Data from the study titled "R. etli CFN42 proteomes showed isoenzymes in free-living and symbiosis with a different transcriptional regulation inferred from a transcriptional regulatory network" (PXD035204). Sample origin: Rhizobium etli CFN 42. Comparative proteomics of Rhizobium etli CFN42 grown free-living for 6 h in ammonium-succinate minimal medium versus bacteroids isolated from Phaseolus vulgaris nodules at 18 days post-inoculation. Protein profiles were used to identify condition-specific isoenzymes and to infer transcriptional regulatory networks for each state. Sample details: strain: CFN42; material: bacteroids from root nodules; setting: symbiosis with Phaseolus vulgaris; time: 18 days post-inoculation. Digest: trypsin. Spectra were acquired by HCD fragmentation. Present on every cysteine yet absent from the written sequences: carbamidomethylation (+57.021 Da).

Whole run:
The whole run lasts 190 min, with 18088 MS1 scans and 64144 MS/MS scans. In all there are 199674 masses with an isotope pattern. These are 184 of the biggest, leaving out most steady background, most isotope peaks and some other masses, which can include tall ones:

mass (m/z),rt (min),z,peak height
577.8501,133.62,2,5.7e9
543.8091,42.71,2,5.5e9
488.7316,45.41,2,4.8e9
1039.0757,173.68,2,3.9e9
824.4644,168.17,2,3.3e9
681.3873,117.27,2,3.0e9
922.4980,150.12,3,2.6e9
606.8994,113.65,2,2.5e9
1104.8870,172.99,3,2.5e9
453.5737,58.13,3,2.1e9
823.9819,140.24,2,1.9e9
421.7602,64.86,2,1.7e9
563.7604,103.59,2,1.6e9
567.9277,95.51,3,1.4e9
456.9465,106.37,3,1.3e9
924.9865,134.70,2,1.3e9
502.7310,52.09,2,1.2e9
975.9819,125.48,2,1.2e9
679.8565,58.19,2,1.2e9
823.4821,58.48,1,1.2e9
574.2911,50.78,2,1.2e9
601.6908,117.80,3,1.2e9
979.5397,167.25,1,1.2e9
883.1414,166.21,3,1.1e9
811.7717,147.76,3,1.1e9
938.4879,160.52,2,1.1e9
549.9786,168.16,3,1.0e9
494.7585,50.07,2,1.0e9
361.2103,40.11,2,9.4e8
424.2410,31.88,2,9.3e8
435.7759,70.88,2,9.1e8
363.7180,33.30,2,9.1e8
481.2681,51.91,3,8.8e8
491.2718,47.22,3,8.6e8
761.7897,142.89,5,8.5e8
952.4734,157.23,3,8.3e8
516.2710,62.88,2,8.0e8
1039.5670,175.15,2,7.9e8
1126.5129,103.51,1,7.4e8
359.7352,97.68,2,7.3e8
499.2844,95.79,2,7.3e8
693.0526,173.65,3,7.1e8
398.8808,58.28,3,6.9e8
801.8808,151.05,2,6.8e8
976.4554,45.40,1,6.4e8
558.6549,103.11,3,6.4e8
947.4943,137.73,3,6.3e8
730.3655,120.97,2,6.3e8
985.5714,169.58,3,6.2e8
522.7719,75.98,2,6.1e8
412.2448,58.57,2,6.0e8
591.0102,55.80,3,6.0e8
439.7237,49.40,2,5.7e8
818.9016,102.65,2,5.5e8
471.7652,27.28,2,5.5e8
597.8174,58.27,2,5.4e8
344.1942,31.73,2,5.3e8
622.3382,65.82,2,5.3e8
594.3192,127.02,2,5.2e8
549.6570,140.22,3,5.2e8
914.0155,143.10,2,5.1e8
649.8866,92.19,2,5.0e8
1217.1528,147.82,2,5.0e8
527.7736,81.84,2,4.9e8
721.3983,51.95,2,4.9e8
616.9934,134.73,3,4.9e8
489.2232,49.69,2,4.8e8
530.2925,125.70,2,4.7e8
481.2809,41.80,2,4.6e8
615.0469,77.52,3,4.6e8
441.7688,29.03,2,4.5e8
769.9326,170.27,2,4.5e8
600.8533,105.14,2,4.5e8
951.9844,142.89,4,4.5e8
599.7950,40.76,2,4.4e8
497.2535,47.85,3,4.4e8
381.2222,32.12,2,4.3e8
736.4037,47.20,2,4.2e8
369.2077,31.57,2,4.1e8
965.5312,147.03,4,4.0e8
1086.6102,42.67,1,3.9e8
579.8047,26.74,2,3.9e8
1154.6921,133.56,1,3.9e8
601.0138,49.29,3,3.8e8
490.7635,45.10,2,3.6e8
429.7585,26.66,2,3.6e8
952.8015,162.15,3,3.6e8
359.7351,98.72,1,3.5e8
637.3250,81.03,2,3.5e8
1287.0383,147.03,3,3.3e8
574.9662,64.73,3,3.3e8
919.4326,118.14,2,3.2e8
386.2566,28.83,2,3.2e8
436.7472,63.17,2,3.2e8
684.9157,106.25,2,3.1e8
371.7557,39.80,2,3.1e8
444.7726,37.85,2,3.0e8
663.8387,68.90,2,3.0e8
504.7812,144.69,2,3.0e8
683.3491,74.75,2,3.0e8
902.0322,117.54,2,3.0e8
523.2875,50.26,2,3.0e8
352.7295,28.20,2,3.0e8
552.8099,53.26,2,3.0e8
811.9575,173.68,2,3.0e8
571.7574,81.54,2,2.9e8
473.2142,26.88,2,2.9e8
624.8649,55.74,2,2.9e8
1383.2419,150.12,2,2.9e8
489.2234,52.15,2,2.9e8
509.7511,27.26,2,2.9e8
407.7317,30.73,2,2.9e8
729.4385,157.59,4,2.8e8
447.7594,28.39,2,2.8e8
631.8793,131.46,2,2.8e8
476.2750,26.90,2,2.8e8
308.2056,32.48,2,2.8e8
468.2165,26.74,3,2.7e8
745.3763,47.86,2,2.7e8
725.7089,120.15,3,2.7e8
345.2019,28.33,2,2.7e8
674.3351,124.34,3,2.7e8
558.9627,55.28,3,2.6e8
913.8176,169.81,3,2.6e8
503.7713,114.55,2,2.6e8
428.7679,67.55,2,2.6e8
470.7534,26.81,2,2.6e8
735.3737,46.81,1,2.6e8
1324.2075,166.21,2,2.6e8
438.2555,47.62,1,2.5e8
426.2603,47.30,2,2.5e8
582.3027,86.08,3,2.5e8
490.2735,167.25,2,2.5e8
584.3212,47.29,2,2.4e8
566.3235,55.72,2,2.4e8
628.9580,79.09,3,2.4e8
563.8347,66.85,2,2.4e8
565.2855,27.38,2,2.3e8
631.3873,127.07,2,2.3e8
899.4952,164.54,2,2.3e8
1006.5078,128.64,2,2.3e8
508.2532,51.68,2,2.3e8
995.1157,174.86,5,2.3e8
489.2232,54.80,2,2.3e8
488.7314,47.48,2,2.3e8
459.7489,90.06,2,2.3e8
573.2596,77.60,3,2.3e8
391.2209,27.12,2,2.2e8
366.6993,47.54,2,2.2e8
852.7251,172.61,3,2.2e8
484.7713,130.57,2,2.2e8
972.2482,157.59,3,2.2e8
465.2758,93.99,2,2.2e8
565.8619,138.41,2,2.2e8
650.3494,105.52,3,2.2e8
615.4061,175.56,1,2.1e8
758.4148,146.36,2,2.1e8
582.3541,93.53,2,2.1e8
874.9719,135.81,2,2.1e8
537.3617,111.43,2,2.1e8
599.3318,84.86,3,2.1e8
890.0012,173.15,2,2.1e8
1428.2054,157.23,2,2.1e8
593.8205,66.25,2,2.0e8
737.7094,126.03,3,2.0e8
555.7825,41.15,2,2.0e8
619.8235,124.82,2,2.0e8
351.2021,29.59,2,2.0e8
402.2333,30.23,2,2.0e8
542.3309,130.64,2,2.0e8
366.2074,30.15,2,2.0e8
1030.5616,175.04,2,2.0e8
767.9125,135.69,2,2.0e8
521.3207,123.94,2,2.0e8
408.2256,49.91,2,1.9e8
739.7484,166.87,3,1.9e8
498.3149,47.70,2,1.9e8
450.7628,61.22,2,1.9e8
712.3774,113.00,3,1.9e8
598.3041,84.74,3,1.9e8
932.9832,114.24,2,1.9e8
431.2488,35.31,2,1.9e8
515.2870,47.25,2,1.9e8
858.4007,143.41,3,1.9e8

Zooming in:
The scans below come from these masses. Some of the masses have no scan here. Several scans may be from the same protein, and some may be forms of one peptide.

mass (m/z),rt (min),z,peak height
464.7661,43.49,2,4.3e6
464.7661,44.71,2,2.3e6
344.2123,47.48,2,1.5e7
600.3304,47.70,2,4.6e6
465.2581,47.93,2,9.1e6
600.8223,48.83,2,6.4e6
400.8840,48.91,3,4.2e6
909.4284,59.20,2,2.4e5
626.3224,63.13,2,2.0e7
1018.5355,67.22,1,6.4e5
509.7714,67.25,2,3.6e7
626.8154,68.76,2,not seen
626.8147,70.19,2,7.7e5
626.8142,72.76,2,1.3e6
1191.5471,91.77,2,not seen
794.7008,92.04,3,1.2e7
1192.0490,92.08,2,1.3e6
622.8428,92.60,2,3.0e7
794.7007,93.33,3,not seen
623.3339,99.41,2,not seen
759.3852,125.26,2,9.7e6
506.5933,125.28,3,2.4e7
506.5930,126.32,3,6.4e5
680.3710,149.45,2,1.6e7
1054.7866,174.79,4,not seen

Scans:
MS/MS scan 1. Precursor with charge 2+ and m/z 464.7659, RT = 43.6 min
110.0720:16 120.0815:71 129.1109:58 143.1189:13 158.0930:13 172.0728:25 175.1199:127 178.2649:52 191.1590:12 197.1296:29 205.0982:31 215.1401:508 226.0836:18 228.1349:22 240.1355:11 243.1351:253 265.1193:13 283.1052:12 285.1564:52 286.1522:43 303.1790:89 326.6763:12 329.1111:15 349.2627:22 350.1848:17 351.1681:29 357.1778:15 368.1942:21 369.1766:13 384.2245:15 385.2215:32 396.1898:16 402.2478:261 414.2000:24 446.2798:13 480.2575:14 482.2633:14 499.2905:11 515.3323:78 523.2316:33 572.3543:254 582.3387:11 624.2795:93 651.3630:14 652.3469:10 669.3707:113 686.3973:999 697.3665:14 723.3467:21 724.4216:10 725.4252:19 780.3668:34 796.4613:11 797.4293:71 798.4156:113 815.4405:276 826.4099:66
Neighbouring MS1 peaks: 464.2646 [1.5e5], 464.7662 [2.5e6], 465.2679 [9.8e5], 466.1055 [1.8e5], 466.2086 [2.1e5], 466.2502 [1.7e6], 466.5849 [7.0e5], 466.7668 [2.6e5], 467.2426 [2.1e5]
Marked peaks: y1-NH3 (158.0930); internal NG (172.0728); y1 (175.1199); a2 (215.1401); internal VQ (228.1349); b2 (243.1351); internal NGI (285.1564); y2-NH3 (286.1522); y2 (303.1790); b3 (357.1778); internal NGIV (384.2245); y3-NH3 (385.2215); b4-H2O (396.1898); y3 (402.2478); b4 (414.2000); y4 (515.3323); y5 (572.3543); y6-NH3 (669.3707); y6 (686.3973); y7-H2O (797.4293); y7-NH3 (798.4156); y7 (815.4405)
First choice: LENGIVQR
Probability: 99%
Other possibilities: none in contention
From: Cysteine desulfurase (RHE_PD00222, Q79BF2)

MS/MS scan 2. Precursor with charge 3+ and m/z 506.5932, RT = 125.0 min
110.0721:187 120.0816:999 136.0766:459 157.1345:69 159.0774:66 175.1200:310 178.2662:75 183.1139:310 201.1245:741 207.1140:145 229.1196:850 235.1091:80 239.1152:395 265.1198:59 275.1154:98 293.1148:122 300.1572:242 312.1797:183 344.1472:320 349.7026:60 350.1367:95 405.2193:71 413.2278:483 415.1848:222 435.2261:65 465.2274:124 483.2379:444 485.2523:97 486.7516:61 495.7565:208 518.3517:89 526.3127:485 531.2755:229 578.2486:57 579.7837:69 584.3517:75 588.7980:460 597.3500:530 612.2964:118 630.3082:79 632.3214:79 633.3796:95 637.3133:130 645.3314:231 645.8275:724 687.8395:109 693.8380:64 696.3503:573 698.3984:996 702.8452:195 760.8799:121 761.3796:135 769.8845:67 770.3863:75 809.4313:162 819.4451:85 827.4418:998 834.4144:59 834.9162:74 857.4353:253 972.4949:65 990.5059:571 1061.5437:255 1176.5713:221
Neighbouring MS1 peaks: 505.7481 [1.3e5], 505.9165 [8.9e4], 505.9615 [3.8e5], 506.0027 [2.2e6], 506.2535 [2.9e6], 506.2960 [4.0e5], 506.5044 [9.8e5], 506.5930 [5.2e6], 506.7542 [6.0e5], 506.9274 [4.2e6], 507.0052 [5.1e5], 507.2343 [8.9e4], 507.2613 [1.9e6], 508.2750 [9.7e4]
Marked peaks: imm. H (110.0721); imm. Y (136.0766); y1 (175.1200); a2 (201.1245); internal AY-CO (207.1140); b2 (229.1196); internal AY (235.1091); internal TH (239.1152); internal YE-CO (265.1198); internal YE (293.1148); internal LDA (300.1572); y2 (312.1797); internal DLD (344.1472); y6^2 (349.7026); internal DAY (350.1367); y7-H2O^2 (405.2193); y3 (413.2278); internal DLDA (415.1848); y8-H2O^2 (486.7516); y8^2 (495.7565); y4 (526.3127); y9^2 (531.2755); y10-H2O^2 (579.7837); y5 (597.3500); y11^2 (645.3314); y12-H2O^2 (693.8380); y6 (698.3984); y12^2 (702.8452); y7-H2O (809.4313); y7 (827.4418); y8-H2O (972.4949); y8 (990.5059); y9 (1061.5437); y10 (1176.5713)
First choice: LDLDAYETALTHR
Probability: 99%
Other possibilities: none in contention
From: Cysteine desulfurase (RHE_PD00222, Q79BF2)

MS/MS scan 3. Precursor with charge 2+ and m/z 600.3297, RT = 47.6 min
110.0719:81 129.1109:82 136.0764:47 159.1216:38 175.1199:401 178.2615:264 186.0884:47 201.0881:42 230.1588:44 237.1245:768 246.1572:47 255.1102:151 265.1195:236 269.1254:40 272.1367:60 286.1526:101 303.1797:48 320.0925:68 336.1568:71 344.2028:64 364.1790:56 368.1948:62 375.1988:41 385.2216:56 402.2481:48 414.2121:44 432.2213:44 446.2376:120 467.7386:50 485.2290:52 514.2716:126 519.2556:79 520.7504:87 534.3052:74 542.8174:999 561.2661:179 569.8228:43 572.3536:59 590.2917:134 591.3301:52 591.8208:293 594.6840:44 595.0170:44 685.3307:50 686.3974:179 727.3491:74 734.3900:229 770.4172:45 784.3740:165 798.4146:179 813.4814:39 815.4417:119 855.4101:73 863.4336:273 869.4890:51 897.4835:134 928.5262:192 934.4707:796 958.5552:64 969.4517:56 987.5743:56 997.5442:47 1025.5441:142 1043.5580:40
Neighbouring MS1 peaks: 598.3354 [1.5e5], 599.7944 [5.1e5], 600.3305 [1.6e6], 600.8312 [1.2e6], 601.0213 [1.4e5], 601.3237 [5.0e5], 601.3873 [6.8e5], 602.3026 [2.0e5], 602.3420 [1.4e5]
Against scan 1, the neutral mass is about 271.13 Da heavier. Shared peaks include that scan's y1, y2, y3, y5, y6 and y7. Shifted by that mass: that scan's b4 to 685.3307 (b6 here).
Marked peaks: y1 (175.1199); b2-NH3 (255.1102); b2 (272.1367); y2-NH3 (286.1526); y2 (303.1797); b3-NH3 (368.1948); b3 (385.2216); y3 (402.2481); y9-NH3^2 (534.3052); y9^2 (542.8174); y5 (572.3536); p-H2O^2 (591.3301); p-NH3^2 (591.8208); b6 (685.3307); y6 (686.3974); a7 (770.4172); b7 (798.4146); y7 (815.4417); a8 (869.4890); b8 (897.4835); y8 (928.5262); a9 (997.5442); b9 (1025.5441)
First choice: DRLENGIVQR
Probability: 99%
Other possibilities: none in contention
From: Cysteine desulfurase (RHE_PD00222, Q79BF2)

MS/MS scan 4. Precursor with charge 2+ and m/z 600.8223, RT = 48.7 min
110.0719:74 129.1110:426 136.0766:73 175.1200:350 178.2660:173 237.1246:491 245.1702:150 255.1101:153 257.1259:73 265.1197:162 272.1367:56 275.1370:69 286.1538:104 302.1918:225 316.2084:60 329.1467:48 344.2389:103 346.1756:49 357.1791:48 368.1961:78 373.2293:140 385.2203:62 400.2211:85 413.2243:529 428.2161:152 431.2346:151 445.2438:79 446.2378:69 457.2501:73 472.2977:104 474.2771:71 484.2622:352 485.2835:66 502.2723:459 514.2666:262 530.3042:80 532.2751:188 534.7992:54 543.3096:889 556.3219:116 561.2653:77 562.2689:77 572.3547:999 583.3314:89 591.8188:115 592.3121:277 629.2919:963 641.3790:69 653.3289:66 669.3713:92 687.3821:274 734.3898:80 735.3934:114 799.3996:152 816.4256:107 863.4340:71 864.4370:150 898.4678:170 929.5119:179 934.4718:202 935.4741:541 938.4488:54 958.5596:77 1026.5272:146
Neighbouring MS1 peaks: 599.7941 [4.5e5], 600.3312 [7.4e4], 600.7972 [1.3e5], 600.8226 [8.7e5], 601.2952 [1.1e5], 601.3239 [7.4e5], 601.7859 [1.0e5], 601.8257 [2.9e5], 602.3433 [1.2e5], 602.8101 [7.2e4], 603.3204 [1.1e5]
Relative to scan 3, the neutral mass is about 0.99 Da heavier. Recurring here: scan 3's b2, b3, y1 and y5. Moved by the same mass: that scan's b7 to 799.3996, b8 to 898.4678, b9 to 1026.5272, y6 to 687.3821, y7 to 816.4256.
Marked peaks: y1 (175.1200); b2-NH3 (255.1101); b2 (272.1367); y2-NH3 (286.1538); b3-NH3 (368.1961); b3 (385.2203); b4 (514.2666); y9-NH3^2 (534.7992); y9^2 (543.3096); y5 (572.3547); p-H2O^2 (591.8188); p-NH3^2 (592.3121); b5 (629.2919); y6 (687.3821); b7 (799.3996); y7 (816.4256); b8 (898.4678); y8 (929.5119); b9 (1026.5272)
First choice: DRLEN[Deamidated]GIVQR
Probability: 99%
Other possibilities: none in contention
From: Cysteine desulfurase (RHE_PD00222, Q79BF2)

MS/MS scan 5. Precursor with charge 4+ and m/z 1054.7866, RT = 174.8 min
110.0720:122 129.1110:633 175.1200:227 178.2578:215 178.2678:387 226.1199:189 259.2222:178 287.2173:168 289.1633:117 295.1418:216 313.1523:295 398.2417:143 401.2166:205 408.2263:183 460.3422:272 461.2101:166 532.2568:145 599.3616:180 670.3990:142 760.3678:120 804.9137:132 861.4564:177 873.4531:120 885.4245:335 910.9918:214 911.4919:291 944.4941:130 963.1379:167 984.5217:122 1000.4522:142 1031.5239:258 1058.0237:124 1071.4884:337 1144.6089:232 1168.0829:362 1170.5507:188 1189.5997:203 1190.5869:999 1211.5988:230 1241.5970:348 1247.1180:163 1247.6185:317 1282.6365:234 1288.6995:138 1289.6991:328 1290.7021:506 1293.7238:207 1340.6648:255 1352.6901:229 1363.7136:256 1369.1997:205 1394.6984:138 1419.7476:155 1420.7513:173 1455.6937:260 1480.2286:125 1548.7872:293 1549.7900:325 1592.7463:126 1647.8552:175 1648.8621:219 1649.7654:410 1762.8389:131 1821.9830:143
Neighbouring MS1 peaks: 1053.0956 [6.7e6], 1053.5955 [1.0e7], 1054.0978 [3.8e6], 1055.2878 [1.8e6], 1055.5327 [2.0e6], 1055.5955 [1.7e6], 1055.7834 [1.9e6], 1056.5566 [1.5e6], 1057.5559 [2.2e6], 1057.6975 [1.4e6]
Marked peaks: imm. H (110.0720); y1 (175.1200); y3 (401.2166); y4 (532.2568); y6 (760.3678); b14^2 (804.9137); b15^2 (861.4564); y7 (873.4531); b16^2 (910.9918); b16^2 13C (911.4919); y8 (944.4941); b27^3 (963.1379); b17^2 (984.5217); y9 (1031.5239); y10 (1144.6089); y24^2 (1247.6185)
First choice: RQLQALIGAEFDHEIVFTSGGTESDNAAILSALEVMPER with an M+1 precursor
Probability: 85%
Other possibilities: none in contention
From: Cysteine desulfurase (RHE_PD00222, Q79BF2)

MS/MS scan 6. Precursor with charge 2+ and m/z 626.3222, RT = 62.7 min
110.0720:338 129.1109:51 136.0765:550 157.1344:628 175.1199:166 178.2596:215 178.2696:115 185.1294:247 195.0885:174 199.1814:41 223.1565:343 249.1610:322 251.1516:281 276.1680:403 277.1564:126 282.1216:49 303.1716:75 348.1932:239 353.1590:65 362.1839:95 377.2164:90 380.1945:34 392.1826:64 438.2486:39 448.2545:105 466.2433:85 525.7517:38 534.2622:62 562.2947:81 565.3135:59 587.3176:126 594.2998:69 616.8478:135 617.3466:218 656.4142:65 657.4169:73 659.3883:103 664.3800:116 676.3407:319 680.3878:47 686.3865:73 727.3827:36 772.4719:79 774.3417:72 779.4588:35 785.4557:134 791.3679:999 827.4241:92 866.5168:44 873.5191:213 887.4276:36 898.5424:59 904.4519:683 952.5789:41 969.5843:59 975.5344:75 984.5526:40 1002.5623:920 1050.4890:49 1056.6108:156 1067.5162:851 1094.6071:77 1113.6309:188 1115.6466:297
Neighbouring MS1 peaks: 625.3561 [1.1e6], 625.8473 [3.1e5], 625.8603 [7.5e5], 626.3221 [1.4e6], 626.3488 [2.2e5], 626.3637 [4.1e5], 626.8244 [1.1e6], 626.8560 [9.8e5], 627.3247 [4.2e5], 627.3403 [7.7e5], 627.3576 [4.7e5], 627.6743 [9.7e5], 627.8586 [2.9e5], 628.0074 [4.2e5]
Marked peaks: imm. Y (136.0765); a2 (157.1344); y1 (175.1199); b2 (185.1294); internal IY-CO (249.1610); y2 (276.1680); internal IY (277.1564); b3 (348.1932); y3 (377.2164); internal YLD (392.1826); y4 (448.2545); y9-NH3^2 (525.7517); y9^2 (534.2622); y5 (562.2947); y6 (676.3407); y7-NH3 (774.3417); y7 (791.3679); y8-NH3 (887.4276); y8 (904.4519); y9-NH3 (1050.4890); y9 (1067.5162)
First choice: AIYLDNNATTR
Probability: 99%
Other possibilities: none in contention
From: Cysteine desulfurase (RHE_PD00222, Q79BF2)
Probable co-eluting peptide: HGSAIVVPVDTR/2 at m/z 625.85, with b2 (195.0885); b3 (282.1216); b4 (353.1590); b5 (466.2433); b6 (565.3135); y5 (587.3176); b7 (664.3800); y6 (686.3865); y7 (785.4557); y8 (898.5424); y9 (969.5843); b10 (975.5344); y10 (1056.6108); y11 (1113.6309)

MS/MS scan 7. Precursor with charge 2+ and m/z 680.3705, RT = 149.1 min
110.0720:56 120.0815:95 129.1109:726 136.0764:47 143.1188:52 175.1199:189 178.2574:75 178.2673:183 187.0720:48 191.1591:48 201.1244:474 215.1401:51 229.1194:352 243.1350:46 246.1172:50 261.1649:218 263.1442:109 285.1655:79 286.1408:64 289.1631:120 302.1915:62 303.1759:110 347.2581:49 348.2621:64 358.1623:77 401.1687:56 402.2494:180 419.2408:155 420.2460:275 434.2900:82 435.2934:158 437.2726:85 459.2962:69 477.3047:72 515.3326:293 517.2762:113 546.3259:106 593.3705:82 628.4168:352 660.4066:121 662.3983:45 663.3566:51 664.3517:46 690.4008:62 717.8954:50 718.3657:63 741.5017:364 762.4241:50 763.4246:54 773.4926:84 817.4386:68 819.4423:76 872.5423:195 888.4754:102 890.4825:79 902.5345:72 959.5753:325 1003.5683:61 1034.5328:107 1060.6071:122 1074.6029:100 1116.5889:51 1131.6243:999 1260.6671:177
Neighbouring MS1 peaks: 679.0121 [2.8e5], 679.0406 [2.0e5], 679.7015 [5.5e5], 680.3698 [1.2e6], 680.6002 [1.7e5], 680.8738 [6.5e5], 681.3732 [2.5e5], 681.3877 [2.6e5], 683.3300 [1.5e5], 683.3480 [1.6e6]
Marked peaks: y1 (175.1199); a2 (201.1244); b2 (229.1194); b3 (286.1408); y2 (289.1631); b4 (401.1687); y3 (402.2494); y4 (515.3326); y5 (628.4168); y6 (741.5017); y7 (872.5423); y8 (959.5753); y9 (1074.6029); y10 (1131.6243); y11 (1260.6671)
First choice: VEGDSMLLLLNR
Probability: 99%
Other possibilities: none in contention
From: Cysteine desulfurase (RHE_PD00222, Q79BF2)
Probable co-eluting peptide: EGLGTEILTSALR/2 at m/z 680.38, with b2 (187.0720); y6 (660.4066); y7 (773.4926); y8 (902.5345); y10 (1060.6071)

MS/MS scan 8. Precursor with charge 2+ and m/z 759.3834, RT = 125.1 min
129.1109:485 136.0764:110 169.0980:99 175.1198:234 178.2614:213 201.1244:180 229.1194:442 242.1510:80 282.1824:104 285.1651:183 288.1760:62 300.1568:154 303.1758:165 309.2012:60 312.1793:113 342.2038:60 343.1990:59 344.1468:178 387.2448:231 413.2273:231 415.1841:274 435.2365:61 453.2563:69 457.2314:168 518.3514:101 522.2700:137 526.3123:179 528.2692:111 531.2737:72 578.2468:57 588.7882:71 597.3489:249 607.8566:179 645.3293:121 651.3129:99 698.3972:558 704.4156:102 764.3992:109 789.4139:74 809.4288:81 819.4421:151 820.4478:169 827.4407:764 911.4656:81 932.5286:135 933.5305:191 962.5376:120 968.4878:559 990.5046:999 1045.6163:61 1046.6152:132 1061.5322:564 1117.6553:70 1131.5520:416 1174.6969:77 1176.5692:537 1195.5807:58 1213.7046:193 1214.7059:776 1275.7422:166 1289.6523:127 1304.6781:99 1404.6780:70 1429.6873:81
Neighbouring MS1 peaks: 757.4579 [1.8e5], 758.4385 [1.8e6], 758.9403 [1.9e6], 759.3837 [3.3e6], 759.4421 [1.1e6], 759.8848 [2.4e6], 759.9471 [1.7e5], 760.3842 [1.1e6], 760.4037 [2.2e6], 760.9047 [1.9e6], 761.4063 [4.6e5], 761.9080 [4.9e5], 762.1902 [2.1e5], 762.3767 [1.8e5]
The same neutral mass as scan 2, at another charge and at about the same time. The peaks in common include that scan's y5, y6, y7, y8, y9, y9^2, y10 and y11^2.
Marked peaks: imm. Y (136.0764); y1 (175.1198); a2 (201.1244); b2 (229.1194); internal LDA (300.1568); y2 (312.1793); b3 (342.2038); internal DLD (344.1468); y3 (413.2273); internal DLDA (415.1841); b4 (457.2314); y9-H2O^2 (522.2700); y4 (526.3123); b5 (528.2692); y9^2 (531.2737); y10^2 (588.7882); y5 (597.3489); y11^2 (645.3293); y6 (698.3972); y7-H2O (809.4288); y7 (827.4407); y8 (990.5046); y9 (1061.5322); y10 (1176.5692); y11 (1289.6523); y12 (1404.6780)
First choice: LDLDAYETALTHR
Probability: 99%
Other possibilities: none in contention
From: Cysteine desulfurase (RHE_PD00222, Q79BF2)

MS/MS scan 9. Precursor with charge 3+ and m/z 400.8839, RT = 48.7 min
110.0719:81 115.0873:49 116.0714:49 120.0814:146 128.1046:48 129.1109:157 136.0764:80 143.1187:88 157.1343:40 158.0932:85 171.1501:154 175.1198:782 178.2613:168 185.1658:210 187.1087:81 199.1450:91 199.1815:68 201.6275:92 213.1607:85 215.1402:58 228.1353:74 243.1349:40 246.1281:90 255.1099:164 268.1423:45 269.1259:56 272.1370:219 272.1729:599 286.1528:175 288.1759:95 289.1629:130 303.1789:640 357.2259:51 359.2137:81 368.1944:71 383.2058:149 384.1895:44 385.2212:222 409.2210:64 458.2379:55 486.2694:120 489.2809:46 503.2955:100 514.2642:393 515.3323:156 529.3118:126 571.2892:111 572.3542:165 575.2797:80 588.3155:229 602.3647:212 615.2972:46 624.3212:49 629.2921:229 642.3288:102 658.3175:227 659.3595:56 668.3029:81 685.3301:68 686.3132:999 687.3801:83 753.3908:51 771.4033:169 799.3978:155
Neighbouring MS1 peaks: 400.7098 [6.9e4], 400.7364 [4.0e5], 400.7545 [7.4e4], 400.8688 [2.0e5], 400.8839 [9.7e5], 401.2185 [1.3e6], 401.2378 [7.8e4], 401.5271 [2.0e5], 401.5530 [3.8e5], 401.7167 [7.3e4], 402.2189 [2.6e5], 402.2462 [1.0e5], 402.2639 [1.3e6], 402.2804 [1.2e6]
Same neutral mass as scan 4, at another charge and at about the same time. Recurring here: scan 4's b2, b3, b4, b5, b7, y1, y5 and y6.
Marked peaks: y1-NH3 (158.0932); y1 (175.1198); internal IV-CO (185.1658); y3^2 (201.6275); internal IV (213.1607); internal LE-CO (215.1402); internal VQ (228.1353); internal LE (243.1349); b2-NH3 (255.1099); b2 (272.1370); y2-NH3 (286.1528); y2 (303.1789); a3 (357.2259); b3-NH3 (368.1944); b3 (385.2212); a4 (486.2694); b4 (514.2642); y4 (515.3323); y5 (572.3542); b5 (629.2921); a6 (658.3175); b6-H2O (668.3029); b6 (686.3132); y6 (687.3801); a7 (771.4033); b7 (799.3978)
First choice: DRLEN[Deamidated]GIVQR
Probability: 99%
Other possibilities: none in contention
From: Cysteine desulfurase (RHE_PD00222, Q79BF2)

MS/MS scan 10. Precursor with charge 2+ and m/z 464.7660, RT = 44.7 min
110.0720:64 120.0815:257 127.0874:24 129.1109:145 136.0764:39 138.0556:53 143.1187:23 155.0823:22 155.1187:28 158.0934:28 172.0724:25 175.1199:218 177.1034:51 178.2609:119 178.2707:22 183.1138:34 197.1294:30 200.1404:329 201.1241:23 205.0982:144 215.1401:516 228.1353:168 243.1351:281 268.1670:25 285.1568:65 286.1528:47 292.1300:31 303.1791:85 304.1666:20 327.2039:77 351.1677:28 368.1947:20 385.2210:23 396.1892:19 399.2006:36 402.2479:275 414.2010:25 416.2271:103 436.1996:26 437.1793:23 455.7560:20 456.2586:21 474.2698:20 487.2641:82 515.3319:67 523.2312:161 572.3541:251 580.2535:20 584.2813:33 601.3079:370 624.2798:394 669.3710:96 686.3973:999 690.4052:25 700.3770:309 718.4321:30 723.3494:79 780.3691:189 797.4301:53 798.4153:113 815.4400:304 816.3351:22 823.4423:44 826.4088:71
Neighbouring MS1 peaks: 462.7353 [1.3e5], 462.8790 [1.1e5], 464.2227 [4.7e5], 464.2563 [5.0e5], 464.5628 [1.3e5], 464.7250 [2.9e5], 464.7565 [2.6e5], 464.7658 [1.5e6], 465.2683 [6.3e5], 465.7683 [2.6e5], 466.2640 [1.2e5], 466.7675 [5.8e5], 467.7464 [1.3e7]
Same precursor as scan 1. Shared peaks include that scan's b4, y1, y2, y3, y4, y5, y6 and y7.
Marked peaks: y1-NH3 (158.0934); internal NG (172.0724); y1 (175.1199); internal VQ-CO (200.1404); a2 (215.1401); internal VQ (228.1353); b2 (243.1351); internal NGI (285.1568); y2-NH3 (286.1528); y2 (303.1791); y3-NH3 (385.2210); b4-H2O (396.1892); y3 (402.2479); b4 (414.2010); p-H2O^2 (455.7560); p-H2O^2 13C (456.2586); y4 (515.3319); y5 (572.3541); y6-NH3 (669.3710); y6 (686.3973); y7-H2O (797.4301); y7-NH3 (798.4153); y7 (815.4400)
First choice: LENGIVQR
Probability: 99%
Other possibilities: none in contention
From: Cysteine desulfurase (RHE_PD00222, Q79BF2)
Probable co-eluting peptide: FGVTSTCR/2 at m/z 464.22, with b2 (205.0982); b3 (304.1666); y3 (436.1996); y4 (523.2312); y5 (624.2798); y6 (723.3494); y7 (780.3691)

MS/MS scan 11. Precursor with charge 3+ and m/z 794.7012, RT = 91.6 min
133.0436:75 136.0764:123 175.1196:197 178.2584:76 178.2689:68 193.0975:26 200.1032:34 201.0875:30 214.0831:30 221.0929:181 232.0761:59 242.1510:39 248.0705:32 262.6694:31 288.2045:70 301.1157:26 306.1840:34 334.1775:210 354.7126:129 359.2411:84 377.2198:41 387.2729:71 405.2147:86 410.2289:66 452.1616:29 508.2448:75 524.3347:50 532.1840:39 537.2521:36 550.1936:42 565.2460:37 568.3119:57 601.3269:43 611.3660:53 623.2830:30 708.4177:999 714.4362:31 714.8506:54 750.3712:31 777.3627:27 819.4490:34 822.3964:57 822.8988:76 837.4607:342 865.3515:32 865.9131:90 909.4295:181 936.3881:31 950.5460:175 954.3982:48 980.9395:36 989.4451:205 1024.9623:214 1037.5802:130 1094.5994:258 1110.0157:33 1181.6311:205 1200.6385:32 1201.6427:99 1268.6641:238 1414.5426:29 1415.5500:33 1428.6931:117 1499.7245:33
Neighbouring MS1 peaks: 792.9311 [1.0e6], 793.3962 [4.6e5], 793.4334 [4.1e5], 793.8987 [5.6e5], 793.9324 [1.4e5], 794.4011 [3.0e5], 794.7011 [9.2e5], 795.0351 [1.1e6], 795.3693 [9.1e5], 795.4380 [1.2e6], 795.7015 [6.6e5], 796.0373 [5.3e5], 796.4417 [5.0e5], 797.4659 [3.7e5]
Marked peaks: imm. C(cam) (133.0436); imm. Y (136.0764); y1 (175.1196); a2 (193.0975); b2 (221.0929); internal AC (232.0761); internal GIA (242.1510); internal CS (248.0705); y4^2 (262.6694); y2 (288.2045); y5^2 (306.1840); b3 (334.1775); y6^2 (354.7126); a4 (377.2198); y3 (387.2729); b4 (405.2147); y7-H2O^2 (410.2289); y4 (524.3347); a5 (537.2521); b5 (565.2460); y5 (611.3660); y6 (708.4177); y13^2 (714.8506); y14^2 (750.3712); y7-H2O (819.4490); y16^2 (822.3964); y16^2 13C (822.8988); y7 (837.4607); b9-H2O (865.3515); y17^2 (865.9131); y18^2 (909.4295); b10-H2O (936.3881); y8 (950.5460); b10 (954.3982); y19-NH3^2 (980.9395); y19^2 (989.4451); y20^2 (1024.9623); y9 (1037.5802); y10 (1094.5994); y22^2 (1110.0157); y11 (1181.6311); y12 (1268.6641); b15-H2O (1414.5426); b15-H2O 13C (1415.5500); y13 (1428.6931); y14 (1499.7245)
First choice: YGIACSSGSACSSGSLEPSHVLR
Probability: 99%
Other possibilities: none in contention
From: Cysteine desulfurase (RHE_PD00222, Q79BF2)

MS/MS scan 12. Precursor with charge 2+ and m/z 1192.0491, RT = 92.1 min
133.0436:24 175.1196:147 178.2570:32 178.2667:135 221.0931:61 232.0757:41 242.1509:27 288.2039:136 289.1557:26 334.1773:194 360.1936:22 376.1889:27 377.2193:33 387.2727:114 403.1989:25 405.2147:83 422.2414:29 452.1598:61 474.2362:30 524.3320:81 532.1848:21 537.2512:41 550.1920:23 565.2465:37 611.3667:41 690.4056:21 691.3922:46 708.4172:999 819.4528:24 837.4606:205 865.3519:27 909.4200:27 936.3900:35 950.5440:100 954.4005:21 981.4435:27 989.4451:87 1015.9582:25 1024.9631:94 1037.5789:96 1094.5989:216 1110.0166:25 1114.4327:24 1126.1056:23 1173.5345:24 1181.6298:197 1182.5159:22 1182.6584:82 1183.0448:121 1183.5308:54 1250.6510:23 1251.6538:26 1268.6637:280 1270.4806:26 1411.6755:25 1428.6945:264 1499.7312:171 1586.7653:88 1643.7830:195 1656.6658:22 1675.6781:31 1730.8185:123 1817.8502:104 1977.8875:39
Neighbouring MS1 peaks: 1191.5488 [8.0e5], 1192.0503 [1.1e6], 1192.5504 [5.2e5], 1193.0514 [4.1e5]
Marked peaks: imm. C(cam) (133.0436); y1 (175.1196); b2 (221.0931); internal AC (232.0757); internal GIA (242.1509); y2 (288.2039); b3 (334.1773); a4 (377.2193); y3 (387.2727); b4 (405.2147); y4 (524.3320); a5 (537.2512); b5 (565.2465); y5 (611.3667); y6-H2O (690.4056); y6-NH3 (691.3922); y6 (708.4172); y7-H2O (819.4528); y7 (837.4606); b9-H2O (865.3519); b10-H2O (936.3900); y8 (950.5440); b10 (954.4005); y19^2 (989.4451); y20-H2O^2 (1015.9582); y20^2 (1024.9631); y9 (1037.5789); y10 (1094.5989); y22^2 (1110.0166); b11 (1114.4327); y11 (1181.6298); p-NH3^2 (1183.0448); y12-H2O (1250.6510); y12-H2O 13C (1251.6538); y12 (1268.6637); b13-H2O (1270.4806); y13-NH3 (1411.6755); y13 (1428.6945); y14 (1499.7312); y15 (1586.7653); y16 (1643.7830); b17-H2O (1656.6658); y17 (1730.8185); y18 (1817.8502); y19 (1977.8875)
First choice: YGIACSSGSACSSGSLEPSHVLR with an M+1 precursor
Probability: 99%
Other possibilities: none in contention
From: Cysteine desulfurase (RHE_PD00222, Q79BF2)

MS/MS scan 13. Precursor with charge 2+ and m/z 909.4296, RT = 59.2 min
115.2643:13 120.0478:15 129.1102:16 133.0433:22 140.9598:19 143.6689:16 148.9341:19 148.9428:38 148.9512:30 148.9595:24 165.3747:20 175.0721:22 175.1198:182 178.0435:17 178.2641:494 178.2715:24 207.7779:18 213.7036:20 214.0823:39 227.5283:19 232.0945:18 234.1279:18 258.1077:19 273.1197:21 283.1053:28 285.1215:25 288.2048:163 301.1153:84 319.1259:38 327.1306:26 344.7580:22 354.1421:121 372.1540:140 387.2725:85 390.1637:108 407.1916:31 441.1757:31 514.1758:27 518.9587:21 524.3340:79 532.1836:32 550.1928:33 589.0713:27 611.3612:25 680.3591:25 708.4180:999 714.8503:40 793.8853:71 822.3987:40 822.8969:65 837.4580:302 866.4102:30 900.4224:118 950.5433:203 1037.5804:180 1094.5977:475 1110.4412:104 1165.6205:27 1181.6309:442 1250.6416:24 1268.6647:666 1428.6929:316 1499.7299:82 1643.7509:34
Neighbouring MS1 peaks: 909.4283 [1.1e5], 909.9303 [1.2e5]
Relative to scan 11, the neutral mass is about 564.24 Da lighter. The peaks in common include scan 11's y9, y10, y11, y12, y13, y13^2, y14 and y16^2. Shifted by that mass: that scan's b10 to 390.1637 (b5 here).
Marked peaks: imm. C(cam) (133.0433); b2 (175.0721); y1 (175.1198); b3-H2O (214.0823); b3 (232.0945); y2 (288.2048); b4-H2O (301.1153); b4 (319.1259); b5-H2O (372.1540); y3 (387.2725); b5 (390.1637); y4 (524.3340); b6-H2O (532.1836); b6 (550.1928); y5 (611.3612); y6 (708.4180); y13^2 (714.8503); y15^2 (793.8853); y16^2 (822.3987); y16^2 13C (822.8969); y7 (837.4580); p-H2O^2 (900.4224); y8 (950.5433); y9 (1037.5804); y10 (1094.5977); b12 (1110.4412); y11 (1181.6309); y12-H2O (1250.6416); y12 (1268.6647); y13 (1428.6929); y14 (1499.7299); b17 (1643.7509)
First choice: SSGSACSSGSLEPSHVLR
Probability: 99%
Other possibilities: none in contention
From: Cysteine desulfurase (RHE_PD00222, Q79BF2)

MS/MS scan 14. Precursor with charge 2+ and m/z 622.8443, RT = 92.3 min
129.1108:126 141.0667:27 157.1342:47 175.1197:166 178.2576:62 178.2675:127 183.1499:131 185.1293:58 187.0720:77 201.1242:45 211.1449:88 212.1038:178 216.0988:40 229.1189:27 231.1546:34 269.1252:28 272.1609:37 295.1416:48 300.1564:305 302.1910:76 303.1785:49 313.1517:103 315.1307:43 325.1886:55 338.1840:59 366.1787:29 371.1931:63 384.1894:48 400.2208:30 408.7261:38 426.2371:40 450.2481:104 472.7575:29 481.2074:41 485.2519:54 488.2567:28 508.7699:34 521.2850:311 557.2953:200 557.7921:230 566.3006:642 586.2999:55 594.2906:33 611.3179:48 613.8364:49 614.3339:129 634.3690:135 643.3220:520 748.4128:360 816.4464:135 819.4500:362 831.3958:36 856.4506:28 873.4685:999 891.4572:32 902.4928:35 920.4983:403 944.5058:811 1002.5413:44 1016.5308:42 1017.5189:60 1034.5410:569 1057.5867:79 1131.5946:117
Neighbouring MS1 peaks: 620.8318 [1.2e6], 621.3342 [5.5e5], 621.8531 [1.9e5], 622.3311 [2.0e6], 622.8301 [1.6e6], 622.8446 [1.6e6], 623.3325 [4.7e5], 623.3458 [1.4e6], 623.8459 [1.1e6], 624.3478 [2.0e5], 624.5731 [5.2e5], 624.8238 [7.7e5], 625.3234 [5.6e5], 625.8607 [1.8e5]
Marked peaks: internal IA-CO (157.1342); y1 (175.1197); a2 (183.1499); internal IA (185.1293); b2 (211.1449); internal PN (212.1038); internal NT (216.0988); internal PNT-H2O (295.1416); y2 (303.1785); internal PNT (313.1517); b3 (325.1886); internal PNTA (384.1894); internal TANI (400.2208); b4 (426.2371); y3 (450.2481); y9-H2O^2 (508.7699); y4 (521.2850); y10-H2O^2 (557.2953); y10-NH3^2 (557.7921); y10^2 (566.3006); b6-NH3 (594.2906); b6 (611.3179); p-H2O^2 (613.8364); p-NH3^2 (614.3339); y5 (634.3690); y6 (748.4128); y7 (819.4500); y8-H2O (902.4928); y8 (920.4983); y9-H2O (1016.5308); y9-NH3 (1017.5189); y9 (1034.5410); y10 (1131.5946)
First choice: LPNTANIAFQR
Probability: 99%
Other possibilities: none in contention
From: Cysteine desulfurase (RHE_PD00222, Q79BF2)

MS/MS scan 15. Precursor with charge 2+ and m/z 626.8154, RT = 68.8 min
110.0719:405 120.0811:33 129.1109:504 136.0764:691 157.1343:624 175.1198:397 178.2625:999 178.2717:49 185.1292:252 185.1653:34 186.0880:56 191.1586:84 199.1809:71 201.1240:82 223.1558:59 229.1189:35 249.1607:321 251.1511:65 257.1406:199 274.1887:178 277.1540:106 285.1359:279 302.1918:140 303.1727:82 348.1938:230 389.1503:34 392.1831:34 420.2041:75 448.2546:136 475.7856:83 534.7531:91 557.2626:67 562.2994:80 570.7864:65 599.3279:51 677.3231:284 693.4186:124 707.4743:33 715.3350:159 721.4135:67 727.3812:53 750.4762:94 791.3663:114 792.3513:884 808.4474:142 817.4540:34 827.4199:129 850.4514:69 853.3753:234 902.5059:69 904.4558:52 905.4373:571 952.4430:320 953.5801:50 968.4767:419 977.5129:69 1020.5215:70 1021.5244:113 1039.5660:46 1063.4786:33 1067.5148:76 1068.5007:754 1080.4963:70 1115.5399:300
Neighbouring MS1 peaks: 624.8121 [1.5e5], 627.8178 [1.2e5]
Against scan 6, the neutral mass is about 0.99 Da heavier. The peaks in common include that scan's b2, b3, y1, y4 and y5. Shifted by that mass, divided by the ion's charge: that scan's y6 to 677.3231, y7 to 792.3513, y8 to 905.4373, y9 to 1068.5007, y9^2 to 534.7531.
Marked peaks: imm. Y (136.0764); a2 (157.1343); y1 (175.1198); b2 (185.1292); internal NA (186.0880); internal LD-CO (201.1240); internal LD (229.1189); internal IY-CO (249.1607); internal IY (277.1540); b3 (348.1938); internal YLD (392.1831); y4 (448.2546); y9^2 (534.7531); y5 (562.2994); y6 (677.3231); y7 (792.3513); y8 (905.4373); y9 (1068.5007)
First choice: AIYLDN[Deamidated]NATTR
Probability: 90%
Other possibilities: AIYLDNN[Deamidated]ATTR (confidence 5%)
These differ only in where the modification sits.
From: Cysteine desulfurase (RHE_PD00222, Q79BF2)

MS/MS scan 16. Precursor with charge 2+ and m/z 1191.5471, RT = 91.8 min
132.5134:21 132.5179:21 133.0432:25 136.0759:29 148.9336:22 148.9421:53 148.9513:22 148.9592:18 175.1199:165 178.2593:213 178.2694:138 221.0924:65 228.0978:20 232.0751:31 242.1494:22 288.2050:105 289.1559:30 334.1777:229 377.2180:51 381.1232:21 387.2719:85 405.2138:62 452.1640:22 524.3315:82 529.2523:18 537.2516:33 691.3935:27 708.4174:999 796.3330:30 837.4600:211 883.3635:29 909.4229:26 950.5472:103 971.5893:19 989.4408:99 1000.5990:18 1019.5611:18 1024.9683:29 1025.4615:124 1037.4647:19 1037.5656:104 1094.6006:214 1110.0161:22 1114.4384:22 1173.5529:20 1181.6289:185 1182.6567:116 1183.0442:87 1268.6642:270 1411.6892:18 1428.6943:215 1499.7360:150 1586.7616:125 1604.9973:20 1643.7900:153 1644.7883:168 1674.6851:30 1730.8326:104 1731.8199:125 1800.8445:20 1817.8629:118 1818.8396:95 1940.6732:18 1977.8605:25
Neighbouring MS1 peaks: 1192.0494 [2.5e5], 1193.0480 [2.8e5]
The same neutral mass as scan 11, at another charge and at about the same time. The peaks in common include that scan's y11, y12, y13, y14, y18^2, y19^2, y20^2 and y22^2.
Marked peaks: imm. C(cam) (133.0432); imm. Y (136.0759); y1 (175.1199); b2 (221.0924); internal AC (232.0751); internal GIA (242.1494); y2 (288.2050); b3 (334.1777); a4 (377.2180); y3 (387.2719); b4 (405.2138); y4 (524.3315); y6-NH3 (691.3935); y6 (708.4174); b8 (796.3330); y7 (837.4600); b9 (883.3635); y18^2 (909.4229); y8 (950.5472); y19^2 (989.4408); y9-H2O (1019.5611); y20^2 (1024.9683); y9 (1037.5656); y10 (1094.6006); y22^2 (1110.0161); b11 (1114.4384); y11 (1181.6289); p-NH3^2 (1183.0442); y12 (1268.6642); y13 (1428.6943); y14 (1499.7360); y15 (1586.7616); y16 (1643.7900); y16 13C (1644.7883); b17 (1674.6851); y17 (1730.8326); y18-NH3 (1800.8445); y18 (1817.8629); y19 (1977.8605)
First choice: YGIACSSGSACSSGSLEPSHVLR
Probability: 99%
Other possibilities: none in contention
From: Cysteine desulfurase (RHE_PD00222, Q79BF2)

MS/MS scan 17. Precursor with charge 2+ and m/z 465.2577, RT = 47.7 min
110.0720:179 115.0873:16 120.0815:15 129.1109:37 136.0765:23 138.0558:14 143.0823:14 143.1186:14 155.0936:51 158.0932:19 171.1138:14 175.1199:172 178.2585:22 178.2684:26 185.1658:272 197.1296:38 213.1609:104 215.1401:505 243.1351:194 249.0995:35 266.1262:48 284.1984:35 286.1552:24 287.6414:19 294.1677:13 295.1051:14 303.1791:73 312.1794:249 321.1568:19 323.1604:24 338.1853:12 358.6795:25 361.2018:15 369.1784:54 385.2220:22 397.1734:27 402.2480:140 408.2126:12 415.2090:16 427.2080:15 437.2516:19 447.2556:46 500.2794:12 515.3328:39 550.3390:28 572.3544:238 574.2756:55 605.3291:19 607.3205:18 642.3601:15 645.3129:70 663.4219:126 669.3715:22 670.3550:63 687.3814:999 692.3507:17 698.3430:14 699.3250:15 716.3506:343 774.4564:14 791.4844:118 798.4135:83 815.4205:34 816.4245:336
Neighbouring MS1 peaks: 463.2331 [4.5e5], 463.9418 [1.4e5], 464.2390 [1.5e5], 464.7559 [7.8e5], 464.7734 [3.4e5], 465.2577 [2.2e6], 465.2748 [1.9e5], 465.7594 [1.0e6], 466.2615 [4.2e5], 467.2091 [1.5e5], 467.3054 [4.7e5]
Compared with scan 10, this peptide measures about 0.98 Da heavier. Shared peaks include scan 10's b2, y1, y2, y3, y4 and y5. Shifted by that mass: that scan's y6 to 687.3814, y7 to 816.4245.
Marked peaks: internal GI-CO (143.1186); y1-NH3 (158.0932); internal GI (171.1138); y1 (175.1199); internal IV-CO (185.1658); internal IV (213.1609); a2 (215.1401); b2 (243.1351); y2-NH3 (286.1552); y2 (303.1791); y3-NH3 (385.2220); b4-H2O (397.1734); y3 (402.2480); y4 (515.3328); y5 (572.3544); y6-NH3 (670.3550); y6 (687.3814); y7-H2O (798.4135); y7 (816.4245)
First choice: LEN[Deamidated]GIVQR
Probability: 99%
Other possibilities: none in contention
From: Cysteine desulfurase (RHE_PD00222, Q79BF2)

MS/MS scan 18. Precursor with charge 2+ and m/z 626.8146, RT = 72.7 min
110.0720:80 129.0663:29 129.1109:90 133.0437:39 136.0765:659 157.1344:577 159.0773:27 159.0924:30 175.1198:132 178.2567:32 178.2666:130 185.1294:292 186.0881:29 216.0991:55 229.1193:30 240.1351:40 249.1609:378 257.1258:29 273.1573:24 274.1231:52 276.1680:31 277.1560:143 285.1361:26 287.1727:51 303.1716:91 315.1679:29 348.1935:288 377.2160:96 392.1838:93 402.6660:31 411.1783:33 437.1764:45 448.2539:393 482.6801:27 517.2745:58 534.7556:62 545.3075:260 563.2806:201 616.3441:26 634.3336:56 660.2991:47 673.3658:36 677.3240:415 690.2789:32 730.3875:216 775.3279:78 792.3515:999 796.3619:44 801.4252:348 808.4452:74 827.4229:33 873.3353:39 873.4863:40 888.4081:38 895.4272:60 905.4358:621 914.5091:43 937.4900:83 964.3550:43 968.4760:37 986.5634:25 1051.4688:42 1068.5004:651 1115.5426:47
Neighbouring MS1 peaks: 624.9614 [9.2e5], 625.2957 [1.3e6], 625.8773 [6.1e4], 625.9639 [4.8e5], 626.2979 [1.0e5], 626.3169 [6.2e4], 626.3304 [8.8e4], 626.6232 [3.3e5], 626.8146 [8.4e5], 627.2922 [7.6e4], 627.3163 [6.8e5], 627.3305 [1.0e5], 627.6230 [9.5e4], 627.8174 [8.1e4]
Same precursor as scan 15, but 4 min later. A modification may sit on another residue here, which would move the fragments between the two sites. Shared peaks include scan 15's b3, y1, y4, y6, y7, y8, y9 and y9^2.
Marked peaks: imm. Y (136.0765); a2 (157.1344); y1 (175.1198); b2 (185.1294); internal LD (229.1193); internal IY-CO (249.1609); y2 (276.1680); internal IY (277.1560); b3 (348.1935); y3 (377.2160); internal YLD (392.1838); y4 (448.2539); y9^2 (534.7556); y5 (563.2806); y6-NH3 (660.2991); y6 (677.3240); y7-NH3 (775.3279); y7 (792.3515); y8-NH3 (888.4081); y8 (905.4358); y9-NH3 (1051.4688); y9 (1068.5004)
First choice: AIYLDNN[Deamidated]ATTR
Probability: 99%
Other possibilities: none in contention
From: Cysteine desulfurase (RHE_PD00222, Q79BF2)

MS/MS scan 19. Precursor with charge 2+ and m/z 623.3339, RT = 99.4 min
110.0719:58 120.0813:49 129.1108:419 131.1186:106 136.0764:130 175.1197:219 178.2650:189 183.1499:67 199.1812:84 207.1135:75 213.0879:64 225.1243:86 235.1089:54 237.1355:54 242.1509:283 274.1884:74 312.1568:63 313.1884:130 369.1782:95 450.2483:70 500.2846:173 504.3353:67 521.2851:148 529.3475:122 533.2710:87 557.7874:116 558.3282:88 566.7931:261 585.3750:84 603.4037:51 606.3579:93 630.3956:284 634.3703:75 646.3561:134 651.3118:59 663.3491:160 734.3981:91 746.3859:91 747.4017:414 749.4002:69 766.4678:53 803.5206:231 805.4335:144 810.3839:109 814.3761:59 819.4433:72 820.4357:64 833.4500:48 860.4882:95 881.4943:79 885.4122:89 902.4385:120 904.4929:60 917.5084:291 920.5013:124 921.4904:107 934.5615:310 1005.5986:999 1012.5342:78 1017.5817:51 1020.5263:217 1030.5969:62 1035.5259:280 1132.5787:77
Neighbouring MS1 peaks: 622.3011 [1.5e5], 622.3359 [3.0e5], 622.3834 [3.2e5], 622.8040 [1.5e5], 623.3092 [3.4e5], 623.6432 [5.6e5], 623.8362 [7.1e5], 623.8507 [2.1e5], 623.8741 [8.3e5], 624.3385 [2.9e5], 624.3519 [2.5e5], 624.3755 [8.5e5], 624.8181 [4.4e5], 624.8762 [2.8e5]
Relative to scan 14, this peptide measures about 0.98 Da heavier. Recurring here: that scan's y1, y3, y4 and y5. Moved by the same mass: scan 14's y6 to 749.4002, y7 to 820.4357, y8 to 921.4904, y9 to 1035.5259, y10 to 1132.5787.
Marked peaks: imm. F (120.0813); y1 (175.1197); a2 (183.1499); y3 (450.2483); y4 (521.2851); y10-H2O^2 (557.7874); y10^2 (566.7931); y5 (634.3703); y6 (749.4002); y7 (820.4357); y8 (921.4904); y9 (1035.5259); y10 (1132.5787)
First choice: LPNTAN[Deamidated]IAFQR
Probability: 85%
Other possibilities: LPN[Deamidated]TANIAFQR (confidence 15%)
These differ only in where the modification sits.
From: Cysteine desulfurase (RHE_PD00222, Q79BF2)

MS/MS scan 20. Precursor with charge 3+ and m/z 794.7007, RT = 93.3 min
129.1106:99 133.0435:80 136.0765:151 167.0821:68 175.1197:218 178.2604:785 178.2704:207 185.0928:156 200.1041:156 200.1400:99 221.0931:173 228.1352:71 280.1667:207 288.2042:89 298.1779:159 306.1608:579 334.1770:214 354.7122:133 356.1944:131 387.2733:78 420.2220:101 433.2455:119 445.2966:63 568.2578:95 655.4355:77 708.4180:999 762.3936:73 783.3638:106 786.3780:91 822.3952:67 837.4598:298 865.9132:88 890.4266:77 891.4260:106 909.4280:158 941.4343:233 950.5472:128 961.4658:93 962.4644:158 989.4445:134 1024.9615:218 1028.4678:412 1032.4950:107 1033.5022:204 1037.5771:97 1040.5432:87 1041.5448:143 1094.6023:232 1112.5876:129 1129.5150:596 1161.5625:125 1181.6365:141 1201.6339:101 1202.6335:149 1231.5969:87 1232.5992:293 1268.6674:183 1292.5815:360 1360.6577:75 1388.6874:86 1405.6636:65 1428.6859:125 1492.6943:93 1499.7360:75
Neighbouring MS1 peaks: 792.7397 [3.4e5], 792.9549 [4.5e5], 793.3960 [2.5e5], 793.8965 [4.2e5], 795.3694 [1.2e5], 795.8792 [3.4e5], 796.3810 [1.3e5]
The same neutral mass as scan 16, in a different charge state, but 2 min later. Recurring here: that scan's y10, y11, y12, y13, y14, y18^2, y19^2 and y20^2.
Marked peaks: imm. C(cam) (133.0435); imm. Y (136.0765); y1 (175.1197); b2 (221.0931); y2 (288.2042); b3 (334.1770); y6^2 (354.7122); y3 (387.2733); y6 (708.4180); y16^2 (822.3952); y7 (837.4598); y17^2 (865.9132); y18^2 (909.4280); y8 (950.5472); y19^2 (989.4445); y20^2 (1024.9615); y9 (1037.5771); y10 (1094.6023); y11 (1181.6365); y12 (1268.6674); y13 (1428.6859); y14 (1499.7360)
First choice: YGIACSSGSACSSGSLEPSHVLR
Probability: 99%
Other possibilities: none in contention
From: Cysteine desulfurase (RHE_PD00222, Q79BF2)

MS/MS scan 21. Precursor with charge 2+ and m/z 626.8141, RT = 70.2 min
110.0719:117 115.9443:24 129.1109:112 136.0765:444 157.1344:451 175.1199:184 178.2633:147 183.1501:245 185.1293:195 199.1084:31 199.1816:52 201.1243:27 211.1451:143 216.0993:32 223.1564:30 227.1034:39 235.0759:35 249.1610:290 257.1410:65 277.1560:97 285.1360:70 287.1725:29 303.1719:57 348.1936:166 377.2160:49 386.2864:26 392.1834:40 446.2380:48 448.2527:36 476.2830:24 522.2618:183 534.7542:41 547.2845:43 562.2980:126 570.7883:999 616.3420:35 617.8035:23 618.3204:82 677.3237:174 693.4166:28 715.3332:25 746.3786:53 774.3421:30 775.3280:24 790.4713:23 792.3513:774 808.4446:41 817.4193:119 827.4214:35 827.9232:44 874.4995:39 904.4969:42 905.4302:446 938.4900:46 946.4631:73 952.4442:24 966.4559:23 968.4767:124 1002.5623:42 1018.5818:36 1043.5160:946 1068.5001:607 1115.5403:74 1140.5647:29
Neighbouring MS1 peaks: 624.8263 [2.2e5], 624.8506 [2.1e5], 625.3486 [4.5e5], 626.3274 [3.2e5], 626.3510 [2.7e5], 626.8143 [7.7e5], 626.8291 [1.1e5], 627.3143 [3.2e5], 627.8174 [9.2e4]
The same precursor as scan 18, but 3 min earlier. A modification may sit on another residue here, which would move the fragments between the two sites. Recurring here: scan 18's y1, y3, y4, y6, y7, y8, y9 and y9^2.
Marked peaks: imm. Y (136.0765); a2 (157.1344); y1 (175.1199); b2 (185.1293); internal IY-CO (249.1610); internal IY (277.1560); b3 (348.1936); y3 (377.2160); internal YLD (392.1834); y4 (448.2527); y9^2 (534.7542); y5 (562.2980); p-H2O^2 (617.8035); y6 (677.3237); y7-H2O (774.3421); y7-NH3 (775.3280); y7 (792.3513); y8 (905.4302); y9 (1068.5001)
First choice: AIYLDN[Deamidated]NATTR
Probability: 98%
Other possibilities: none in contention
From: Cysteine desulfurase (RHE_PD00222, Q79BF2)

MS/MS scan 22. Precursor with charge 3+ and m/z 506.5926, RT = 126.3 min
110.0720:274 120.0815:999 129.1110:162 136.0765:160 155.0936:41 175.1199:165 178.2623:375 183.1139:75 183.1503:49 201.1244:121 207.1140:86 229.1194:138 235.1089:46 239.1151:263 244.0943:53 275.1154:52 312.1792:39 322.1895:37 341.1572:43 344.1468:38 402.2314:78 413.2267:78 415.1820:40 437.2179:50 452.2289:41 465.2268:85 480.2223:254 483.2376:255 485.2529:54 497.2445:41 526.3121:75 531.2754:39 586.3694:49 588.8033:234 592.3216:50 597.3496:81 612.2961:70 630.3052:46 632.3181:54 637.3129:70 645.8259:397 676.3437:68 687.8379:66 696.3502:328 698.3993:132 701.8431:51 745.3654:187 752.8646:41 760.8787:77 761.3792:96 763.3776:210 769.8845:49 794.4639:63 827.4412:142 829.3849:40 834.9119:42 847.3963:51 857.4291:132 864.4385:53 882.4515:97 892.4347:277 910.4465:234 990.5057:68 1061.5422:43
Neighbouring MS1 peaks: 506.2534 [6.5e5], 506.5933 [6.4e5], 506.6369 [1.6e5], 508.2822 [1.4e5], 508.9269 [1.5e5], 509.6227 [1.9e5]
Same precursor as scan 2. Shared peaks include that scan's y3, y4, y5, y6, y7, y8, y9 and y9^2.
Marked peaks: imm. H (110.0720); imm. Y (136.0765); y1 (175.1199); a2 (201.1244); b2 (229.1194); y2 (312.1792); internal DLD (344.1468); y3 (413.2267); internal DLDA (415.1820); y4 (526.3121); y9^2 (531.2754); y5 (597.3496); y6 (698.3993); y7 (827.4412); y8 (990.5057); y9 (1061.5422)
First choice: LDLDAYETALTHR
Probability: 99%
Other possibilities: none in contention
From: Cysteine desulfurase (RHE_PD00222, Q79BF2)
Probable co-eluting peptide: HTPFFTNYRPQFYFR/4 at m/z 506.00, with b2 (239.1151); y2 (322.1895); b4 (483.2376); y3 (485.2529); b5 (630.3052); y4 (632.3181); y6 (857.4291)

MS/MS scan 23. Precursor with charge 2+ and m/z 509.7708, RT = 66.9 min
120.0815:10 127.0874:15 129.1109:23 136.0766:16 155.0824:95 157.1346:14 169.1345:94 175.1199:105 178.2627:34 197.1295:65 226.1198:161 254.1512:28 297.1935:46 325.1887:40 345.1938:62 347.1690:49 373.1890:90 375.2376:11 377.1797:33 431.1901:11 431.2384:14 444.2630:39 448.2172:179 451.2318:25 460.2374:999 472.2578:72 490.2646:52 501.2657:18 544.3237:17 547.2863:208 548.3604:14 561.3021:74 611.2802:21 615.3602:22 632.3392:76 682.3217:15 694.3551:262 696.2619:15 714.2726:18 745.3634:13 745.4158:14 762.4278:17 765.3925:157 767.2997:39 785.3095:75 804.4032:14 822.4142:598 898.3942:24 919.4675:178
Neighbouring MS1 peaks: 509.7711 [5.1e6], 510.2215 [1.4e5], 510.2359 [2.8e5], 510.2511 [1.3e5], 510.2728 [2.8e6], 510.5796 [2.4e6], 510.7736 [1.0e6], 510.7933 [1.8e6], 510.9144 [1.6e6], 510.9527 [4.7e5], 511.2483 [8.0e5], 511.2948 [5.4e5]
Marked peaks: imm. F (120.0815); internal PG-CO (127.0874); internal PG (155.0824); a2 (169.1345); y1 (175.1199); b2 (197.1295); internal PGA (226.1198); b3 (254.1512); a4 (297.1935); b4 (325.1887); y3 (347.1690); internal PGAF (373.1890); y4-NH3 (431.1901); a5 (444.2630); y4 (448.2172); y9-H2O^2 (451.2318); y9^2 (460.2374); b5 (472.2578); y5 (547.2863); y6 (694.3551); y7 (765.3925); y8-H2O (804.4032); y8 (822.4142); y9 (919.4675)
First choice: VPGAFVTGDR
Probability: 99%
Other possibilities: none in contention
From: Cysteine desulfurase (RHE_PD00222, Q79BF2)
Probable co-eluting peptide: TAHDSDSALAAISDR/3 at m/z 510.58, with y3 (377.1797); y4 (490.2646); y5 (561.3021); y6 (632.3392); b7 (714.2726); b8 (785.3095); b9 (898.3942)

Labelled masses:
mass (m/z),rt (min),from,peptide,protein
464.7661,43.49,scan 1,LENGIVQR,Cysteine desulfurase (Q79BF2)
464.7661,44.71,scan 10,LENGIVQR,Cysteine desulfurase (Q79BF2)
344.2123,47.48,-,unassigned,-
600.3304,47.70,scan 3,DRLENGIVQR,Cysteine desulfurase (Q79BF2)
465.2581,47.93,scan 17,LEN[Deamidated]GIVQR,Cysteine desulfurase (Q79BF2)
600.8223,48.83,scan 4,DRLEN[Deamidated]GIVQR,Cysteine desulfurase (Q79BF2)
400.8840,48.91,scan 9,DRLEN[Deamidated]GIVQR,Cysteine desulfurase (Q79BF2)
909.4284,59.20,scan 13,SSGSACSSGSLEPSHVLR,Cysteine desulfurase (Q79BF2)
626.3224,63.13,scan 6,AIYLDNNATTR,Cysteine desulfurase (Q79BF2)
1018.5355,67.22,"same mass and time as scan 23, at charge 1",VPGAFVTGDR,Cysteine desulfurase (Q79BF2)
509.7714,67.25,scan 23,VPGAFVTGDR,Cysteine desulfurase (Q79BF2)
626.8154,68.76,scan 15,AIYLDN[Deamidated]NATTR (site uncertain),Cysteine desulfurase (Q79BF2)
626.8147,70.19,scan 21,AIYLDN[Deamidated]NATTR,Cysteine desulfurase (Q79BF2)
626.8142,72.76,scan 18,AIYLDNN[Deamidated]ATTR,Cysteine desulfurase (Q79BF2)
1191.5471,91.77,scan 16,YGIACSSGSACSSGSLEPSHVLR,Cysteine desulfurase (Q79BF2)
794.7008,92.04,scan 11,YGIACSSGSACSSGSLEPSHVLR,Cysteine desulfurase (Q79BF2)
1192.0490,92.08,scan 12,YGIACSSGSACSSGSLEPSHVLR with an M+1 precursor,Cysteine desulfurase (Q79BF2)
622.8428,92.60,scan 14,LPNTANIAFQR,Cysteine desulfurase (Q79BF2)
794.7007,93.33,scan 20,YGIACSSGSACSSGSLEPSHVLR,Cysteine desulfurase (Q79BF2)
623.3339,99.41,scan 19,LPNTAN[Deamidated]IAFQR (site uncertain),Cysteine desulfurase (Q79BF2)
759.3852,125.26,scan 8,LDLDAYETALTHR,Cysteine desulfurase (Q79BF2)
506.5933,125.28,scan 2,LDLDAYETALTHR,Cysteine desulfurase (Q79BF2)
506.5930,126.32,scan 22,LDLDAYETALTHR,Cysteine desulfurase (Q79BF2)
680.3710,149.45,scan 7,VEGDSMLLLLNR,Cysteine desulfurase (Q79BF2)
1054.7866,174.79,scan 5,RQLQALIGAEFDHEIVFTSGGTESDNAAILSALEVMPER with an M+1 precursor,Cysteine desulfurase (Q79BF2)

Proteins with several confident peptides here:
- Scans 1, 2, 3, 4, 5, 6, 7, 8, 9, 10, 11, 12, 13, 14, 15, 16, 17, 18, 19, 20, 21, 22 and 23: 10 peptides of Cysteine desulfurase (RHE_PD00222, Q79BF2). These scans cover residues 3-13, 52-90, 129-141, 270-289 and 293-338 of its 398 residues.